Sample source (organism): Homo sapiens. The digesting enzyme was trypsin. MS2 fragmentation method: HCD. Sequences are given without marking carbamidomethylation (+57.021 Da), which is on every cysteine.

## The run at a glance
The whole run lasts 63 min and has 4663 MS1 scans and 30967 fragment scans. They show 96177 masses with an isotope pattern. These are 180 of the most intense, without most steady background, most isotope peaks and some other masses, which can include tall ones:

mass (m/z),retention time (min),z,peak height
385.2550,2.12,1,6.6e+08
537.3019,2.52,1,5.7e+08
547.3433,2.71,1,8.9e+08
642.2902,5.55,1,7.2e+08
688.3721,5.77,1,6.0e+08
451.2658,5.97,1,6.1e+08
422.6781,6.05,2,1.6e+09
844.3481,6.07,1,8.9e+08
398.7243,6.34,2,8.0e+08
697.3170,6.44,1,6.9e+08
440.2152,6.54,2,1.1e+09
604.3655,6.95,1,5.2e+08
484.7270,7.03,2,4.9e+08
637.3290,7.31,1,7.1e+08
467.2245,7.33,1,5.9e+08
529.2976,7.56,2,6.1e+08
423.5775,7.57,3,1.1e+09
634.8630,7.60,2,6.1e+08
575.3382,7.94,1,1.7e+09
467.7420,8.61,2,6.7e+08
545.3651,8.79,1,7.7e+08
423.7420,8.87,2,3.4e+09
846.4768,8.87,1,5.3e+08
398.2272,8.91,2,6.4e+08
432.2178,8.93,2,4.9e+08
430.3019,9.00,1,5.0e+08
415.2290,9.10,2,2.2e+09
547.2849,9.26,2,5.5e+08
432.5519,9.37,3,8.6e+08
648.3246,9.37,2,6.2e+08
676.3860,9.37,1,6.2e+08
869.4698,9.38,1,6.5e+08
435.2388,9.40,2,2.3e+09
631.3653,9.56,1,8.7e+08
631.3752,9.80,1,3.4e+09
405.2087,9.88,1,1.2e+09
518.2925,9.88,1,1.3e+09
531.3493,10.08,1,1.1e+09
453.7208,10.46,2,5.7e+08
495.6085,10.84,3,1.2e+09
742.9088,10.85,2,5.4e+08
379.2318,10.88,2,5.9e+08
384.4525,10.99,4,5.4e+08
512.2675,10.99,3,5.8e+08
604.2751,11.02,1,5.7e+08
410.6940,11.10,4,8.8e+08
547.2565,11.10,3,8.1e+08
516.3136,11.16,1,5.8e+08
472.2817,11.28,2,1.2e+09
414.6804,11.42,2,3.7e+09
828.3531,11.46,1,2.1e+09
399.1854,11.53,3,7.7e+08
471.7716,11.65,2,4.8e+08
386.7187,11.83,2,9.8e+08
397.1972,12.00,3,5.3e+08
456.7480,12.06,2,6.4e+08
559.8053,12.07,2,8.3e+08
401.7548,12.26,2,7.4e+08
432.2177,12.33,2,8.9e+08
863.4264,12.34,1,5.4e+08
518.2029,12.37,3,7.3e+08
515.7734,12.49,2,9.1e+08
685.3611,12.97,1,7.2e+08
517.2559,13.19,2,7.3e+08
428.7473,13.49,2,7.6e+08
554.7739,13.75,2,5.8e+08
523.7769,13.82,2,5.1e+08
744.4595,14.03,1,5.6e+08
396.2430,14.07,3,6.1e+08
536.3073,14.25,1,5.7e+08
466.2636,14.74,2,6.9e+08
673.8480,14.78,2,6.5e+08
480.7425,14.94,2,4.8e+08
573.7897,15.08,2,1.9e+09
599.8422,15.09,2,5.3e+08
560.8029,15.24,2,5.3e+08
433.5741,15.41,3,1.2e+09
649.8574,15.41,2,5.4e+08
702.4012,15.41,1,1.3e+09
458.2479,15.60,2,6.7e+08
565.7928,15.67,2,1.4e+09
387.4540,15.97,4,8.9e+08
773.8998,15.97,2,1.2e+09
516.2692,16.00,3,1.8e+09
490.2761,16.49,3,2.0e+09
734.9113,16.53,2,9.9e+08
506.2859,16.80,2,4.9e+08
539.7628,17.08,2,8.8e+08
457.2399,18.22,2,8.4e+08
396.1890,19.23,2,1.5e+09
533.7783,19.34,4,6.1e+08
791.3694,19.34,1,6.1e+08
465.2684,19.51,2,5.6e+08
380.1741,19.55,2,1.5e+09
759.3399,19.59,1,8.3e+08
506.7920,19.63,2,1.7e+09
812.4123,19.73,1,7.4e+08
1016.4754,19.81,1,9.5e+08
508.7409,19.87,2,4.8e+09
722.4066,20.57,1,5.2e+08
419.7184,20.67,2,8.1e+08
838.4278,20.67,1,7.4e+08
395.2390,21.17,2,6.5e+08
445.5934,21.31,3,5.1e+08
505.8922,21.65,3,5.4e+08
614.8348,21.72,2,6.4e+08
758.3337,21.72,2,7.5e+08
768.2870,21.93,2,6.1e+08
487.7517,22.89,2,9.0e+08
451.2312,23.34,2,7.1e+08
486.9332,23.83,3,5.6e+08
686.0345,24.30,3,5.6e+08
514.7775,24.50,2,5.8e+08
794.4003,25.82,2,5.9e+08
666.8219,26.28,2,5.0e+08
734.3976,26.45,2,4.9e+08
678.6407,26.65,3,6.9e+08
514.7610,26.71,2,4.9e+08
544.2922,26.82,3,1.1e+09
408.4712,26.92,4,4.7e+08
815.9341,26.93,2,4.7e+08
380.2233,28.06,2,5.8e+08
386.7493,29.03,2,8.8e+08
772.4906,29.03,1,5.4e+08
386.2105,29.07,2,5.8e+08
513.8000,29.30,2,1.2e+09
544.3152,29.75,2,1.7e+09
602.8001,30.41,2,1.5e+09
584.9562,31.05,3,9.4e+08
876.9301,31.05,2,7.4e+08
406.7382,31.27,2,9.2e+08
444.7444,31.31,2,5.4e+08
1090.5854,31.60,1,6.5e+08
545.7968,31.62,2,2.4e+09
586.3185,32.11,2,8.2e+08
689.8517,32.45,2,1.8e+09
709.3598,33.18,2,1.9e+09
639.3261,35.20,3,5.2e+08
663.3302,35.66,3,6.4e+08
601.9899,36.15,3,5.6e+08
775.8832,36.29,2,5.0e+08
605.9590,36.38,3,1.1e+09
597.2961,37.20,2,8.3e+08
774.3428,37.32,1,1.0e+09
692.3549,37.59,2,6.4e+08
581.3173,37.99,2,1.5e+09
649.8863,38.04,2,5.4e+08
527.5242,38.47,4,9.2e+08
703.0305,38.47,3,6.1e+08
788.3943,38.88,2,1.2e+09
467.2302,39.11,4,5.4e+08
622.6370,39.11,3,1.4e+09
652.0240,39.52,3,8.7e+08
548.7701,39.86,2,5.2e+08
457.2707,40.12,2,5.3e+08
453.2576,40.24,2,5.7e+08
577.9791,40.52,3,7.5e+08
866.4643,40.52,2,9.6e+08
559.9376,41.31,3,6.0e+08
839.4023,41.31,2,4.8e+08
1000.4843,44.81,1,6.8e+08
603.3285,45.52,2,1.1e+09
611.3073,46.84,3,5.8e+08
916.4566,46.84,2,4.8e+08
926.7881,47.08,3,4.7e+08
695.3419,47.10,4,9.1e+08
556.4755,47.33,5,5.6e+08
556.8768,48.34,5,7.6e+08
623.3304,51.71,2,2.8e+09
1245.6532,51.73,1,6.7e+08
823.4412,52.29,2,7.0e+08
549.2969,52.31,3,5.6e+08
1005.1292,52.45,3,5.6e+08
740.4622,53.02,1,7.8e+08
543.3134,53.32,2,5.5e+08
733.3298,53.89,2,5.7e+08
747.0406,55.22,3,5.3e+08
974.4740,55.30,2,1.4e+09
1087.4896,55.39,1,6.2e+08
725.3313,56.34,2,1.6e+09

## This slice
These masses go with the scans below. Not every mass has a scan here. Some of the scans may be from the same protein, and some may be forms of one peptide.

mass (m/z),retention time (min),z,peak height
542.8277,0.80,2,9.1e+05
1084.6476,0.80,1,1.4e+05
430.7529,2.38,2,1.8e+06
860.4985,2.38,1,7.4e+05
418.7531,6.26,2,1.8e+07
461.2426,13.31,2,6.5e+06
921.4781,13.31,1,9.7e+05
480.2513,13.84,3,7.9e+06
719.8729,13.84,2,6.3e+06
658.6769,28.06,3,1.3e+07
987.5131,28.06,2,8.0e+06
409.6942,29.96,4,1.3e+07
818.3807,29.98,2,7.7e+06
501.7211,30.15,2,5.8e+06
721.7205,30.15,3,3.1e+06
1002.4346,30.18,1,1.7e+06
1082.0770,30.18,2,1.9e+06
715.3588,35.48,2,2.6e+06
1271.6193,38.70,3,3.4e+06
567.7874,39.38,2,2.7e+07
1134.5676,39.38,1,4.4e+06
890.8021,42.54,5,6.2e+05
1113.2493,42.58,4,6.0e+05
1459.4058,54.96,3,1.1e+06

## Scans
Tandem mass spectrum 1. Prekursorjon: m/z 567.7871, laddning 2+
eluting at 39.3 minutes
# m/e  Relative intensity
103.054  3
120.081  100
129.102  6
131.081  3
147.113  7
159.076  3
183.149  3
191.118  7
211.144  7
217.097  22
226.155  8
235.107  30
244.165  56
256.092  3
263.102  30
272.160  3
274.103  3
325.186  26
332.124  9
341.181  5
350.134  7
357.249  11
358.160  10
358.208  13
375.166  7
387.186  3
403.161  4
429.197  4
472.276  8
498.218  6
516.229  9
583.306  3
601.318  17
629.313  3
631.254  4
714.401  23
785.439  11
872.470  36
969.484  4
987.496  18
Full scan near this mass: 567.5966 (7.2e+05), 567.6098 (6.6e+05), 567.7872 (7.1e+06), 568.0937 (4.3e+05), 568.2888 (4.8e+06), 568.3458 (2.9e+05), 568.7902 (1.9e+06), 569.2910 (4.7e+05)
Interpretation: FDSALEDLPK
Estimated probability: 99%
What each peak is: 147.113 is y1 +K | 244.165 is y2 +P | 357.249 is y3 +L | 472.276 is y4 +D | 601.318 is y5 +E | 714.401 is y6 +L | 785.439 is y7 +A | 872.470 is y8 +S | 987.496 is y9 +D | 263.102 is b2 +FD | 350.134 is b3 +S | 129.102 is y1-H2O | 226.155 is y2-H2O | 583.306 is y5-H2O | 969.484 is y9-H2O | 332.124 is b3-H2O | 403.161 is b4-H2O | 235.107 is a2 | 131.081 is internal SA-CO | 159.076 is internal SA | 183.149 is internal LP-CO | 211.144 is internal LP | 256.092 is internal DSA-H2O | 272.160 is internal SAL | 274.103 is internal DSA | 358.160 is internal LED | 387.186 is internal DSAL | 429.197 is internal ALED | 120.081 is imm. F

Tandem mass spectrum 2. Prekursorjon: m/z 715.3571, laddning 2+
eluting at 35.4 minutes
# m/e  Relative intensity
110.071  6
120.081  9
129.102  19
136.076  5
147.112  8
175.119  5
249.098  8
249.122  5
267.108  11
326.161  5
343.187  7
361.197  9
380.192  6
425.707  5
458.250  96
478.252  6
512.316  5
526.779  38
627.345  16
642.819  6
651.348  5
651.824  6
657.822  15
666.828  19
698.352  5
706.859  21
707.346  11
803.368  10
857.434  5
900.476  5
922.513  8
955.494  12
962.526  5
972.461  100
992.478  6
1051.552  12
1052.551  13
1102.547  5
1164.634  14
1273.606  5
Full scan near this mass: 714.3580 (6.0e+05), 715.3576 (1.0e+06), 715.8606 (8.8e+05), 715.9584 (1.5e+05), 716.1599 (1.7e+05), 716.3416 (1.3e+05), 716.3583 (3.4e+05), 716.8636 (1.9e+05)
Interpretation: RLIEDTEDWRP
Estimated probability: 99%
What each peak is: 458.250 is y3 +WRP | 803.368 is y6 +TED | 1273.606 is y10 | 512.316 is b4 | 627.345 is b5 +D | 857.434 is b7 +TE | 972.461 is b8 +D | 657.822 is b10++ +WR | 343.187 is internal WR

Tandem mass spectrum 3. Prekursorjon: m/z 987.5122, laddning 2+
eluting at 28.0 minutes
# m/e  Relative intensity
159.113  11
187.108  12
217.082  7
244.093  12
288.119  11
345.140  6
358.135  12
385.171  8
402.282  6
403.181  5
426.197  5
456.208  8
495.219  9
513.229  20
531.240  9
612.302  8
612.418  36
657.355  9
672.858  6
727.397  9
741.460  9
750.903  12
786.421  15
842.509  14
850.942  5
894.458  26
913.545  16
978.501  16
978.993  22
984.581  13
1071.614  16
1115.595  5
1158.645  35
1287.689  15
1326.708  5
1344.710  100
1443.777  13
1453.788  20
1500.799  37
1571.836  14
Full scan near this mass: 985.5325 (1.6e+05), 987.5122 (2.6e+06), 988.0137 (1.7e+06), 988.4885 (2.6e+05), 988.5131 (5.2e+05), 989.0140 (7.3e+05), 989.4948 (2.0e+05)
Interpretation: SVSEAGVGESSAATEPIRVK
Estimated probability: 99%
What each peak is: 402.282 is y3 +RVK | 612.418 is y5 +PI | 741.460 is y6 +E | 842.509 is y7 +T | 913.545 is y8 +A | 984.581 is y9 +A | 1071.614 is y10 +S | 1158.645 is y11 +S | 1287.689 is y12 +E | 1344.710 is y13 +G | 672.858 is y13++ | 1443.777 is y14 +V | 1500.799 is y15 +G | 750.903 is y15++ | 1571.836 is y16 +A | 786.421 is y16++ | 850.942 is y17++ +E | 894.458 is y18++ +S | 187.108 is b2 +SV | 403.181 is b4 +SE | 531.240 is b6 +AG | 1326.708 is y13-H2O | 385.171 is b4-H2O | 456.208 is b5-H2O | 513.229 is b6-H2O | 612.302 is b7-H2O | 159.113 is a2 | 978.501 is prec-H2O++ | 978.993 is prec-NH3++ | 217.082 is internal SE | 288.119 is internal SEA | 345.140 is internal SEAG
Likely also present: DQNYPGAIAIHHPNVAEK (2+), giving 244.093 is b2 | 358.135 is b3 | 657.355 is y6 | 1115.595 is y10 | 1453.788 is y14

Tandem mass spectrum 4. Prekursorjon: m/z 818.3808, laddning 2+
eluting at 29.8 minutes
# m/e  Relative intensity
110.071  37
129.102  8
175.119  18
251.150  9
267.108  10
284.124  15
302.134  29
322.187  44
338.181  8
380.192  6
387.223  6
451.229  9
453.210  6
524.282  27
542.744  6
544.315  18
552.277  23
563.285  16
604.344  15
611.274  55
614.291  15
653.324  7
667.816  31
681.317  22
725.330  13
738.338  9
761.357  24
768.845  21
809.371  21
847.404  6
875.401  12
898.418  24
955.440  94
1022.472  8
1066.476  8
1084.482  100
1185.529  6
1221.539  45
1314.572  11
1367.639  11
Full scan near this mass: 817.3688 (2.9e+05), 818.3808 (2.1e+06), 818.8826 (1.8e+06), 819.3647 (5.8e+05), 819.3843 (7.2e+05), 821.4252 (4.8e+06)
Interpretation: VSDLHEGHFYEFR
Estimated probability: 99%
What each peak is: 175.119 is y1 +R | 322.187 is y2 +F | 451.229 is y3 +E | 614.291 is y4 +Y | 761.357 is y5 +F | 898.418 is y6 +H | 955.440 is y7 +G | 1084.482 is y8 +E | 542.744 is y8++ | 1221.539 is y9 +H | 611.274 is y9++ | 667.816 is y10++ +L | 725.330 is y11++ +D | 768.845 is y12++ +S | 302.134 is b3 +VSD | 552.277 is b5 +LH | 681.317 is b6 +E | 738.338 is b7 +G | 875.401 is b8 +H | 1022.472 is b9 +F | 1185.529 is b10 +Y | 1314.572 is b11 +E | 1066.476 is y8-H2O | 284.124 is b3-H2O | 524.282 is a5 | 653.324 is a6 | 847.404 is a8 | 809.371 is prec-H2O++ | 251.150 is internal LH | 267.108 is internal HE | 380.192 is internal LHE | 453.210 is internal SDLH | 110.071 is imm. H

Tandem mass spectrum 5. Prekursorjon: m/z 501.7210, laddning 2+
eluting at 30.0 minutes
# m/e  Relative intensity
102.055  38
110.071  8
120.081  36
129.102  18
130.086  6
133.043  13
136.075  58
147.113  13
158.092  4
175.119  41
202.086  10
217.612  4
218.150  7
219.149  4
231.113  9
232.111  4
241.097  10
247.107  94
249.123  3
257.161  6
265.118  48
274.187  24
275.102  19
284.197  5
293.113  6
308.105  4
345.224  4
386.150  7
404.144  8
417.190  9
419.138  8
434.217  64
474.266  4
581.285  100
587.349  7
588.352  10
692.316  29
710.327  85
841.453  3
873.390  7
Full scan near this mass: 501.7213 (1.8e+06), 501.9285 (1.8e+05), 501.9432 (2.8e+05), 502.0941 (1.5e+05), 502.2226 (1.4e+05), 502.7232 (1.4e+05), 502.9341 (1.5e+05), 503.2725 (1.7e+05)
Interpretation: EYEFCVR
Estimated probability: 99%
What each peak is: 175.119 is y1 +R | 274.187 is y2 +V | 434.217 is y3 +C | 581.285 is y4 +F | 710.327 is y5 +E | 873.390 is y6 +Y | 293.113 is b2 +EY | 158.092 is y1-NH3 | 257.161 is y2-NH3 | 417.190 is y3-NH3 | 692.316 is y5-H2O | 275.102 is b2-H2O | 404.144 is b3-H2O | 102.055 is a1 | 265.118 is a2 | 308.105 is internal FC | 120.081 is imm. F | 133.043 is imm. C(cam) | 136.075 is imm. Y

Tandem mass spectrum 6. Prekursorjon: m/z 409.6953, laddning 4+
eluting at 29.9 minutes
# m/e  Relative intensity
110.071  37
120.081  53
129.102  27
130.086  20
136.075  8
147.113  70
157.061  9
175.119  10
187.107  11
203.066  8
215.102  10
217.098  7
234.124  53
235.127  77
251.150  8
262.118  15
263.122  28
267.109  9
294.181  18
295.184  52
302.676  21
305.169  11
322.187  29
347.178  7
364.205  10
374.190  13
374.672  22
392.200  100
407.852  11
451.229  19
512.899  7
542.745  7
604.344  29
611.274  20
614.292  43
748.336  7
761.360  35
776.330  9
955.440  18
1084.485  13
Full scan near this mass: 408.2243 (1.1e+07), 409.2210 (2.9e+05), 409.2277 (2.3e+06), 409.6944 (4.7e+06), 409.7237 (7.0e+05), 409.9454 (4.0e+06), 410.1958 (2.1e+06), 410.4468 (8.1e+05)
Same neutral mass as scan 4, at another charge and at about the same time. Shared peaks include that scan's y2, y3, y4, y5, y7, y8, y8++ and y9++.
Interpretation: VSDLHEGHFYEFR
Estimated probability: 99%
What each peak is: 175.119 is y1 +R | 322.187 is y2 +F | 451.229 is y3 +E | 614.292 is y4 +Y | 761.360 is y5 +F | 955.440 is y7 +GH | 1084.485 is y8 +E | 542.745 is y8++ | 611.274 is y9++ +H | 407.852 is y9+++ | 512.899 is y12+++ +SDL | 187.107 is b2 +VS | 110.071 is imm. H | 120.081 is imm. F | 136.075 is imm. Y

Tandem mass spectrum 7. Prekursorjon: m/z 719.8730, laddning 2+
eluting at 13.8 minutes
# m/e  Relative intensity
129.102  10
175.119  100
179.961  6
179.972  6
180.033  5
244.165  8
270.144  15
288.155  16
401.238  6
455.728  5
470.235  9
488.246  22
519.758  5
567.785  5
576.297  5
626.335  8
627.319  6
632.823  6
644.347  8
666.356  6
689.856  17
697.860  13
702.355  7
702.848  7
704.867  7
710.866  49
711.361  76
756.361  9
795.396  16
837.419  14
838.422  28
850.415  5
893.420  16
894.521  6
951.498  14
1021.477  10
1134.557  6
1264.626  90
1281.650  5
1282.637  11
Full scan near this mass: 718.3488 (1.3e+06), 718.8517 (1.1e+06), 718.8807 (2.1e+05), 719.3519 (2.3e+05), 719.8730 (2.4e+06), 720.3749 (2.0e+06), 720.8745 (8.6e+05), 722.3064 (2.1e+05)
Interpretation: SSILQHERPTDR
Estimated probability: 99%
What each peak is: 175.119 is y1 +R | 488.246 is y4 +PTD | 644.347 is y5 +R | 455.728 is y7++ +HE | 519.758 is y8++ +Q | 576.297 is y9++ +L | 288.155 is b3 +SSI | 401.238 is b4 +L | 666.356 is b6 +QH | 795.396 is b7 +E | 951.498 is b8 +R | 1264.626 is b11 +PTD | 632.823 is b11++ | 470.235 is y4-H2O | 626.335 is y5-H2O | 627.319 is y5-NH3 | 756.361 is y6-NH3 | 893.420 is y7-NH3 | 1021.477 is y8-NH3 | 1134.557 is y9-NH3 | 567.785 is y9-NH3++ | 270.144 is b3-H2O | 710.866 is prec-H2O++ | 711.361 is prec-NH3++

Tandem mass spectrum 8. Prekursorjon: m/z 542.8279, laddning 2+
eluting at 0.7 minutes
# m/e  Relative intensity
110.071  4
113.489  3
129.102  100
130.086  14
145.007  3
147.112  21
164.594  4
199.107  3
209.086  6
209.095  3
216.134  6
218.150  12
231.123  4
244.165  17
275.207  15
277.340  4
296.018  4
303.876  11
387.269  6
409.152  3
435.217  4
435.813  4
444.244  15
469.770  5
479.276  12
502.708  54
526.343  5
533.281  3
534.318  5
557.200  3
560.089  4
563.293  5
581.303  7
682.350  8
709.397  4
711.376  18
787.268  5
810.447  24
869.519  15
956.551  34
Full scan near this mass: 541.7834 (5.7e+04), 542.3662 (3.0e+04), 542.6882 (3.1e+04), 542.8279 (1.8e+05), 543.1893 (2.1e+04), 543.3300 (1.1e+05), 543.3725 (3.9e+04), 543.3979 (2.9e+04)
Interpretation: KSTGSIHVKK
Estimated probability: 99%
What each peak is: 147.112 is y1 +K | 275.207 is y2 +K | 869.519 is y8 | 956.551 is y9 +S | 216.134 is b2 +KS | 231.123 is b5++ +TGS | 711.376 is b7 +IH | 810.447 is b8 +V | 469.770 is b9++ +K | 129.102 is y1-H2O | 130.086 is y1-NH3 | 199.107 is b2-NH3 | 534.318 is prec-NH3++ | 110.071 is imm. H

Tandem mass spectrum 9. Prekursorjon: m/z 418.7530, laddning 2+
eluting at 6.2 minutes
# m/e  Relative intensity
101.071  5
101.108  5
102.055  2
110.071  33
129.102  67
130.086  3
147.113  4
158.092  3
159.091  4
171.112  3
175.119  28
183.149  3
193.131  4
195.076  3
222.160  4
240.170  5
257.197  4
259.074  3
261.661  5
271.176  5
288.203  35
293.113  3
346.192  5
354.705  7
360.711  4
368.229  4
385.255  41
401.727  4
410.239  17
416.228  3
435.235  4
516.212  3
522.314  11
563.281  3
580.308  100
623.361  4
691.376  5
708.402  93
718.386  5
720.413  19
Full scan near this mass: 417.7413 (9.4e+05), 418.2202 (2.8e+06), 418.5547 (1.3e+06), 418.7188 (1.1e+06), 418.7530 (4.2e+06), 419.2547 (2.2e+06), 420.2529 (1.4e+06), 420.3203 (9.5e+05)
Interpretation: KSVFSIR
Estimated probability: 20%
Runners-up: KSVFSLR, probability 20%; KFVSSIR, probability 20%
What each peak is, assuming the first: 175.119 is y1 +R | 288.203 is y2 +I | 708.402 is y6 | 354.705 is y6++ | 158.092 is y1-NH3 | 271.176 is y2-NH3 | 691.376 is y6-NH3 | 346.192 is y6-NH3++ | 101.108 is a1 | 410.239 is prec-NH3++

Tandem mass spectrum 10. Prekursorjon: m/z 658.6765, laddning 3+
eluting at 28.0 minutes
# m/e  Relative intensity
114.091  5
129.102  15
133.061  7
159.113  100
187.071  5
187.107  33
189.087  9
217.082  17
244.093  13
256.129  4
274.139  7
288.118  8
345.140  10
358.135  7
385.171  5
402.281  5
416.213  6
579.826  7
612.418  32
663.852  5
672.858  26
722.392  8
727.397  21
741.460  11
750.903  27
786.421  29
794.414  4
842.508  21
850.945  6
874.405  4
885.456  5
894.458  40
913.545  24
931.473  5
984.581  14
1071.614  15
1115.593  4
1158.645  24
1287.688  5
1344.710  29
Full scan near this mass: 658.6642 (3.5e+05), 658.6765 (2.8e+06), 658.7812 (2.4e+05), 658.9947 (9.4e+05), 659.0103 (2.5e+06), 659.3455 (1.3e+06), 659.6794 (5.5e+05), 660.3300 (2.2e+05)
Same neutral mass as scan 3, at another charge and at about the same time. The peaks in common include that scan's y11, y12, y13, y13++, y15++, y16++, y17++ and y18++.
Interpretation: SVSEAGVGESSAATEPIRVK
Estimated probability: 99%
What each peak is: 402.281 is y3 +RVK | 612.418 is y5 +PI | 741.460 is y6 +E | 842.508 is y7 +T | 913.545 is y8 +A | 984.581 is y9 +A | 1071.614 is y10 +S | 1158.645 is y11 +S | 579.826 is y11++ | 1287.688 is y12 +E | 1344.710 is y13 +G | 672.858 is y13++ | 722.392 is y14++ +V | 750.903 is y15++ +G | 786.421 is y16++ +A | 850.945 is y17++ +E | 894.458 is y18++ +S | 187.107 is b2 +SV | 274.139 is b3 +S | 129.102 is y1-H2O | 663.852 is y13-H2O++ | 885.456 is y18-H2O++ | 256.129 is b3-H2O | 385.171 is b4-H2O | 159.113 is a2 | 187.071 is internal GE | 189.087 is internal SE-CO | 217.082 is internal SE | 288.118 is internal SEA | 345.140 is internal SEAG
Likely also present: DQNYPGAIAIHHPNVAEK (3+), giving 244.093 is b2 | 358.135 is b3 | 794.414 is y7 | 931.473 is y8 | 1115.593 is y10

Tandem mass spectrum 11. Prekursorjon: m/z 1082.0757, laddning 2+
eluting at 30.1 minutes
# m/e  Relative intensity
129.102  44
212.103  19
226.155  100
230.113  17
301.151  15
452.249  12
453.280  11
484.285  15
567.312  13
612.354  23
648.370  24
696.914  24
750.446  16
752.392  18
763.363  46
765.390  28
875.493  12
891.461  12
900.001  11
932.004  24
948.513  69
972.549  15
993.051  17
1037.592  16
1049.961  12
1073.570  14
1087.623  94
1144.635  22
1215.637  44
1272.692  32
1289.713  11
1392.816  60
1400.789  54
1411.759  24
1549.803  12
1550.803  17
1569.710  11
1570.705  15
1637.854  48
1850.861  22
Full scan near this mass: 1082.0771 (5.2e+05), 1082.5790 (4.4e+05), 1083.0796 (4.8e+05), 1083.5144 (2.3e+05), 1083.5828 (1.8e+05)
Interpretation: ASAAPKPEPVPVQKPTVTSVC
Estimated probability: 99%
What each peak is: 763.363 is y7 | 891.461 is y8 +K | 1215.637 is y11 +PVQ | 1411.759 is y13 +PV | 1637.854 is y15 +PE | 932.004 is y17++ +PK | 230.113 is b3 +ASA | 301.151 is b4 +A | 752.392 is b8 | 948.513 is b10 +PV | 1144.635 is b12 +PV | 1272.692 is b13 +Q | 1400.789 is b14 +K | 900.001 is b18++ | 993.051 is b20++ +SV | 212.103 is b3-H2O | 1073.570 is prec-NH3++ | 226.155 is internal PK | 452.249 is internal PKPE | 453.280 is internal PVQK | 648.370 is internal PKPEPV

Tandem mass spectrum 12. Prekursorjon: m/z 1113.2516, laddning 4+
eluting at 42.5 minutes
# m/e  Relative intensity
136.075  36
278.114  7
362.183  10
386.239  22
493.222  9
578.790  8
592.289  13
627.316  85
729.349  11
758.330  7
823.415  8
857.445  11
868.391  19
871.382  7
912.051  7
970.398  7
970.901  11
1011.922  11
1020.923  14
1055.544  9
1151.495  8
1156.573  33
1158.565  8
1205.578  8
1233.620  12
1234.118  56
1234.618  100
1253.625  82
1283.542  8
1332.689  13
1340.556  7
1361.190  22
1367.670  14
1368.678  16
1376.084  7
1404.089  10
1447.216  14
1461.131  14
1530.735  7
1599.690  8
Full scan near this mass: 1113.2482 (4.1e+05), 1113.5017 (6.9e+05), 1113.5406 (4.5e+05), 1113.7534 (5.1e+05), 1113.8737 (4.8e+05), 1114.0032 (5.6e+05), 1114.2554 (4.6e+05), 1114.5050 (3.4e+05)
Interpretation: [Gln->pyro-Glu]-QIHMVHKPDDDTDM[Oxidation]YNTPYTYNAGLYNPPYSAQSHPAAK
Estimated probability: 90%
What each peak is: 386.239 is y4 | 1156.573 is y11 | 578.790 is y11++ | 1253.625 is y12 +P | 627.316 is y12++ | 1367.670 is y13 +N | 1530.735 is y14 +Y | 1205.578 is y22++ | 362.183 is b3 +[Gln->pyro-Glu]-QIH | 493.222 is b4 +M | 592.289 is b5 +V | 729.349 is b6 +H | 857.445 is b7 +K | 758.330 is b13++ | 970.398 is b16++ +M[Oxidation]YN | 1020.923 is b17++ +T | 1404.089 is b24++ | 1011.922 is b17-H2O++ | 278.114 is internal YN | 136.075 is imm. Y | 970.901 is b16++ isotope | 1368.678 is y13 isotope

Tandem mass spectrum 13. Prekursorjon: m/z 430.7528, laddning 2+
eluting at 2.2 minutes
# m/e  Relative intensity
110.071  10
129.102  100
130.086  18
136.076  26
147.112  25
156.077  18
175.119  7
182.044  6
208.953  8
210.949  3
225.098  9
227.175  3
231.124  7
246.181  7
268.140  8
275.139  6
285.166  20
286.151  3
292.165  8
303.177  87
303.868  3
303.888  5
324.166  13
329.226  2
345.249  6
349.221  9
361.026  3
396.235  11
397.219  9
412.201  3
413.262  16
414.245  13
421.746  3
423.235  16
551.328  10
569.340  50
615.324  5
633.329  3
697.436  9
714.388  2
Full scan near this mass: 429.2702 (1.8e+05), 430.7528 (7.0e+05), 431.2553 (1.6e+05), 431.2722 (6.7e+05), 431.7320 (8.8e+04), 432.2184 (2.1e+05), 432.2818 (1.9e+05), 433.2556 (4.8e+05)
Interpretation: YKHSVVK
Estimated probability: 99%
What each peak is: 147.112 is y1 +K | 246.181 is y2 +V | 345.249 is y3 +V | 569.340 is y5 +HS | 697.436 is y6 +K | 349.221 is y6++ | 292.165 is b2 +YK | 615.324 is b5 +HSV | 714.388 is b6 +V | 129.102 is y1-H2O | 130.086 is y1-NH3 | 551.328 is y5-H2O | 275.139 is b2-NH3 | 412.201 is b3-NH3 | 421.746 is prec-H2O++ | 324.166 is internal HSV | 423.235 is internal HSVV | 110.071 is imm. H | 136.076 is imm. Y

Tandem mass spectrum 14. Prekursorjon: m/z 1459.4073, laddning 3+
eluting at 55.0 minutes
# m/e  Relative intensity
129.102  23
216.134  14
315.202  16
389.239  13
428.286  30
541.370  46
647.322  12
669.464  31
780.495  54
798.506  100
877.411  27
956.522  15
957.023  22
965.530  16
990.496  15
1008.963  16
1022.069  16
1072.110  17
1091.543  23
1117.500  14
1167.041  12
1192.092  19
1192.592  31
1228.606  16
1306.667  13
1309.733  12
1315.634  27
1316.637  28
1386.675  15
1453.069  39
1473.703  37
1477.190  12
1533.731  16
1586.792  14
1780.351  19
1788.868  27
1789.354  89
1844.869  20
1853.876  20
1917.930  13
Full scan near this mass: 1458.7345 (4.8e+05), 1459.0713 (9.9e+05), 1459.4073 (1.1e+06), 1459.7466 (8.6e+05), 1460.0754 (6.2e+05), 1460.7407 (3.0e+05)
Interpretation: SKVILKEPGLEDLGTYSVIVTDADEDISASHTLTEEELEK via the M+2 peak
Estimated probability: 99%
What each peak is: 389.239 is y3 +LEK | 647.322 is y5 +EE | 877.411 is y7 +TE | 990.496 is y8 +L | 1091.543 is y9 +T | 1228.606 is y10 +H | 1315.634 is y11 +S | 1386.675 is y12 +A | 1473.703 is y13 +S | 1586.792 is y14 +I | 1008.963 is y18++ | 216.134 is b2 +SK | 315.202 is b3 +V | 428.286 is b4 +I | 541.370 is b5 +L | 669.464 is b6 +K | 798.506 is b7 +E | 1309.733 is b12 | 965.530 is b18++ | 1022.069 is b19++ +I | 129.102 is y1-H2O | 1844.869 is y34-NH3++ | 780.495 is b7-H2O | 956.522 is b18-H2O++ | 957.023 is b18-NH3++ | 1453.069 is prec-NH3+++ | 1316.637 is y11 isotope

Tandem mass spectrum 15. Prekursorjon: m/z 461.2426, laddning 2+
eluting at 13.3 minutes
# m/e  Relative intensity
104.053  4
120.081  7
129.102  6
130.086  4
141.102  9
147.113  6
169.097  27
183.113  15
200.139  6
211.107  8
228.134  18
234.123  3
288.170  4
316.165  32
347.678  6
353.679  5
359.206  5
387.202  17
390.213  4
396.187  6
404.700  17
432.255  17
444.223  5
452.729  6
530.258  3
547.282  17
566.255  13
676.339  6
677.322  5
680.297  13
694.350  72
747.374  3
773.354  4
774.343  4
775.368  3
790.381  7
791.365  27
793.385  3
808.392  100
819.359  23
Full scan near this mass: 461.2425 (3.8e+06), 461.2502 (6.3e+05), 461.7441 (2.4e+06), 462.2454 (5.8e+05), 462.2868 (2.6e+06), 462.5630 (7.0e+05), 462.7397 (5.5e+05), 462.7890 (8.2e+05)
Interpretation: INFDREK
Estimated probability: 99%
What each peak is: 147.113 is y1 +K | 432.255 is y3 +RE | 547.282 is y4 +D | 694.350 is y5 +F | 347.678 is y5++ | 808.392 is y6 +N | 404.700 is y6++ | 228.134 is b2 +IN | 775.368 is b6 | 129.102 is y1-H2O | 130.086 is y1-NH3 | 530.258 is y4-NH3 | 676.339 is y5-H2O | 677.322 is y5-NH3 | 790.381 is y6-H2O | 791.365 is y6-NH3 | 396.187 is y6-NH3++ | 211.107 is b2-NH3 | 200.139 is a2 | 747.374 is a6 | 452.729 is prec-NH3++ | 120.081 is imm. F

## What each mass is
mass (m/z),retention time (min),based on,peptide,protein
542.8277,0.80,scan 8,KSTGSIHVKK,PDLIM5
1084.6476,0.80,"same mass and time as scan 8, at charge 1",KSTGSIHVKK,PDLIM5
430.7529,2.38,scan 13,YKHSVVK,C5
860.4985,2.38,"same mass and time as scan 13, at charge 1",YKHSVVK,C5
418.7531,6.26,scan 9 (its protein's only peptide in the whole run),KSVFSIR (only a guess),"CSMD3 (or a close relative), if the peptide is right (rests on one peptide)"
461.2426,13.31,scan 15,INFDREK,MYOM3
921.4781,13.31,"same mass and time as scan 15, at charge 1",INFDREK,MYOM3
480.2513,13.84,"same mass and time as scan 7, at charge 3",SSILQHERPTDR,a variant or close relative of SORBS2
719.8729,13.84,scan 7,SSILQHERPTDR,a variant or close relative of SORBS2
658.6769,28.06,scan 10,SVSEAGVGESSAATEPIRVK,MYOM3
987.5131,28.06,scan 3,SVSEAGVGESSAATEPIRVK,MYOM3
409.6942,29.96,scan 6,VSDLHEGHFYEFR,MYOM3
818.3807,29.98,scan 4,VSDLHEGHFYEFR,MYOM3
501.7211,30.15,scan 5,EYEFCVR,MYOM3
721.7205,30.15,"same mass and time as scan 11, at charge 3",ASAAPKPEPVPVQKPTVTSVC,PDLIM5 (or a close relative)
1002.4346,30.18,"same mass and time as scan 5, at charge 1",EYEFCVR,MYOM3
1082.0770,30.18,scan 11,ASAAPKPEPVPVQKPTVTSVC,PDLIM5 (or a close relative)
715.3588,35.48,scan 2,RLIEDTEDWRP,PDLIM5 (or a close relative)
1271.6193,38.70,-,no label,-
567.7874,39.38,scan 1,FDSALEDLPK,PDLIM5
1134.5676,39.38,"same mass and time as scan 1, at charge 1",FDSALEDLPK,PDLIM5
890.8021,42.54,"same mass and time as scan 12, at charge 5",[Gln->pyro-Glu]-QIHMVHKPDDDTDM[Oxidation]YNTPYTYNAGLYNPPYSAQSHPAAK,SORBS2
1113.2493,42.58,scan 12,[Gln->pyro-Glu]-QIHMVHKPDDDTDM[Oxidation]YNTPYTYNAGLYNPPYSAQSHPAAK,SORBS2
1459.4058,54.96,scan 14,SKVILKEPGLEDLGTYSVIVTDADEDISASHTLTEEELEK via the M+2 peak,MYOM3

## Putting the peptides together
- Scans 1, 2, 8 and 11: 4 peptides of Isoform 6 of PDZ and LIM domain protein 5 (PDLIM5, Q96HC4-6). These scans cover residues 84-104, 160-170, 205-214 and 325-334 of its 625 residues. 2 of the peptides could also come from a close relative.
- Scans 3, 4, 5, 6, 10, 14 and 15: 5 peptides of Myomesin-3 (MYOM3, Q5VTT5). These scans cover residues 668-694, 761-773, 954-993 and 1054-1060 of its 1437 residues.
- Scans 7 and 12: 2 peptides of Sorbin and SH3 domain-containing protein 2 (SORBS2, O94875) or of its close relatives.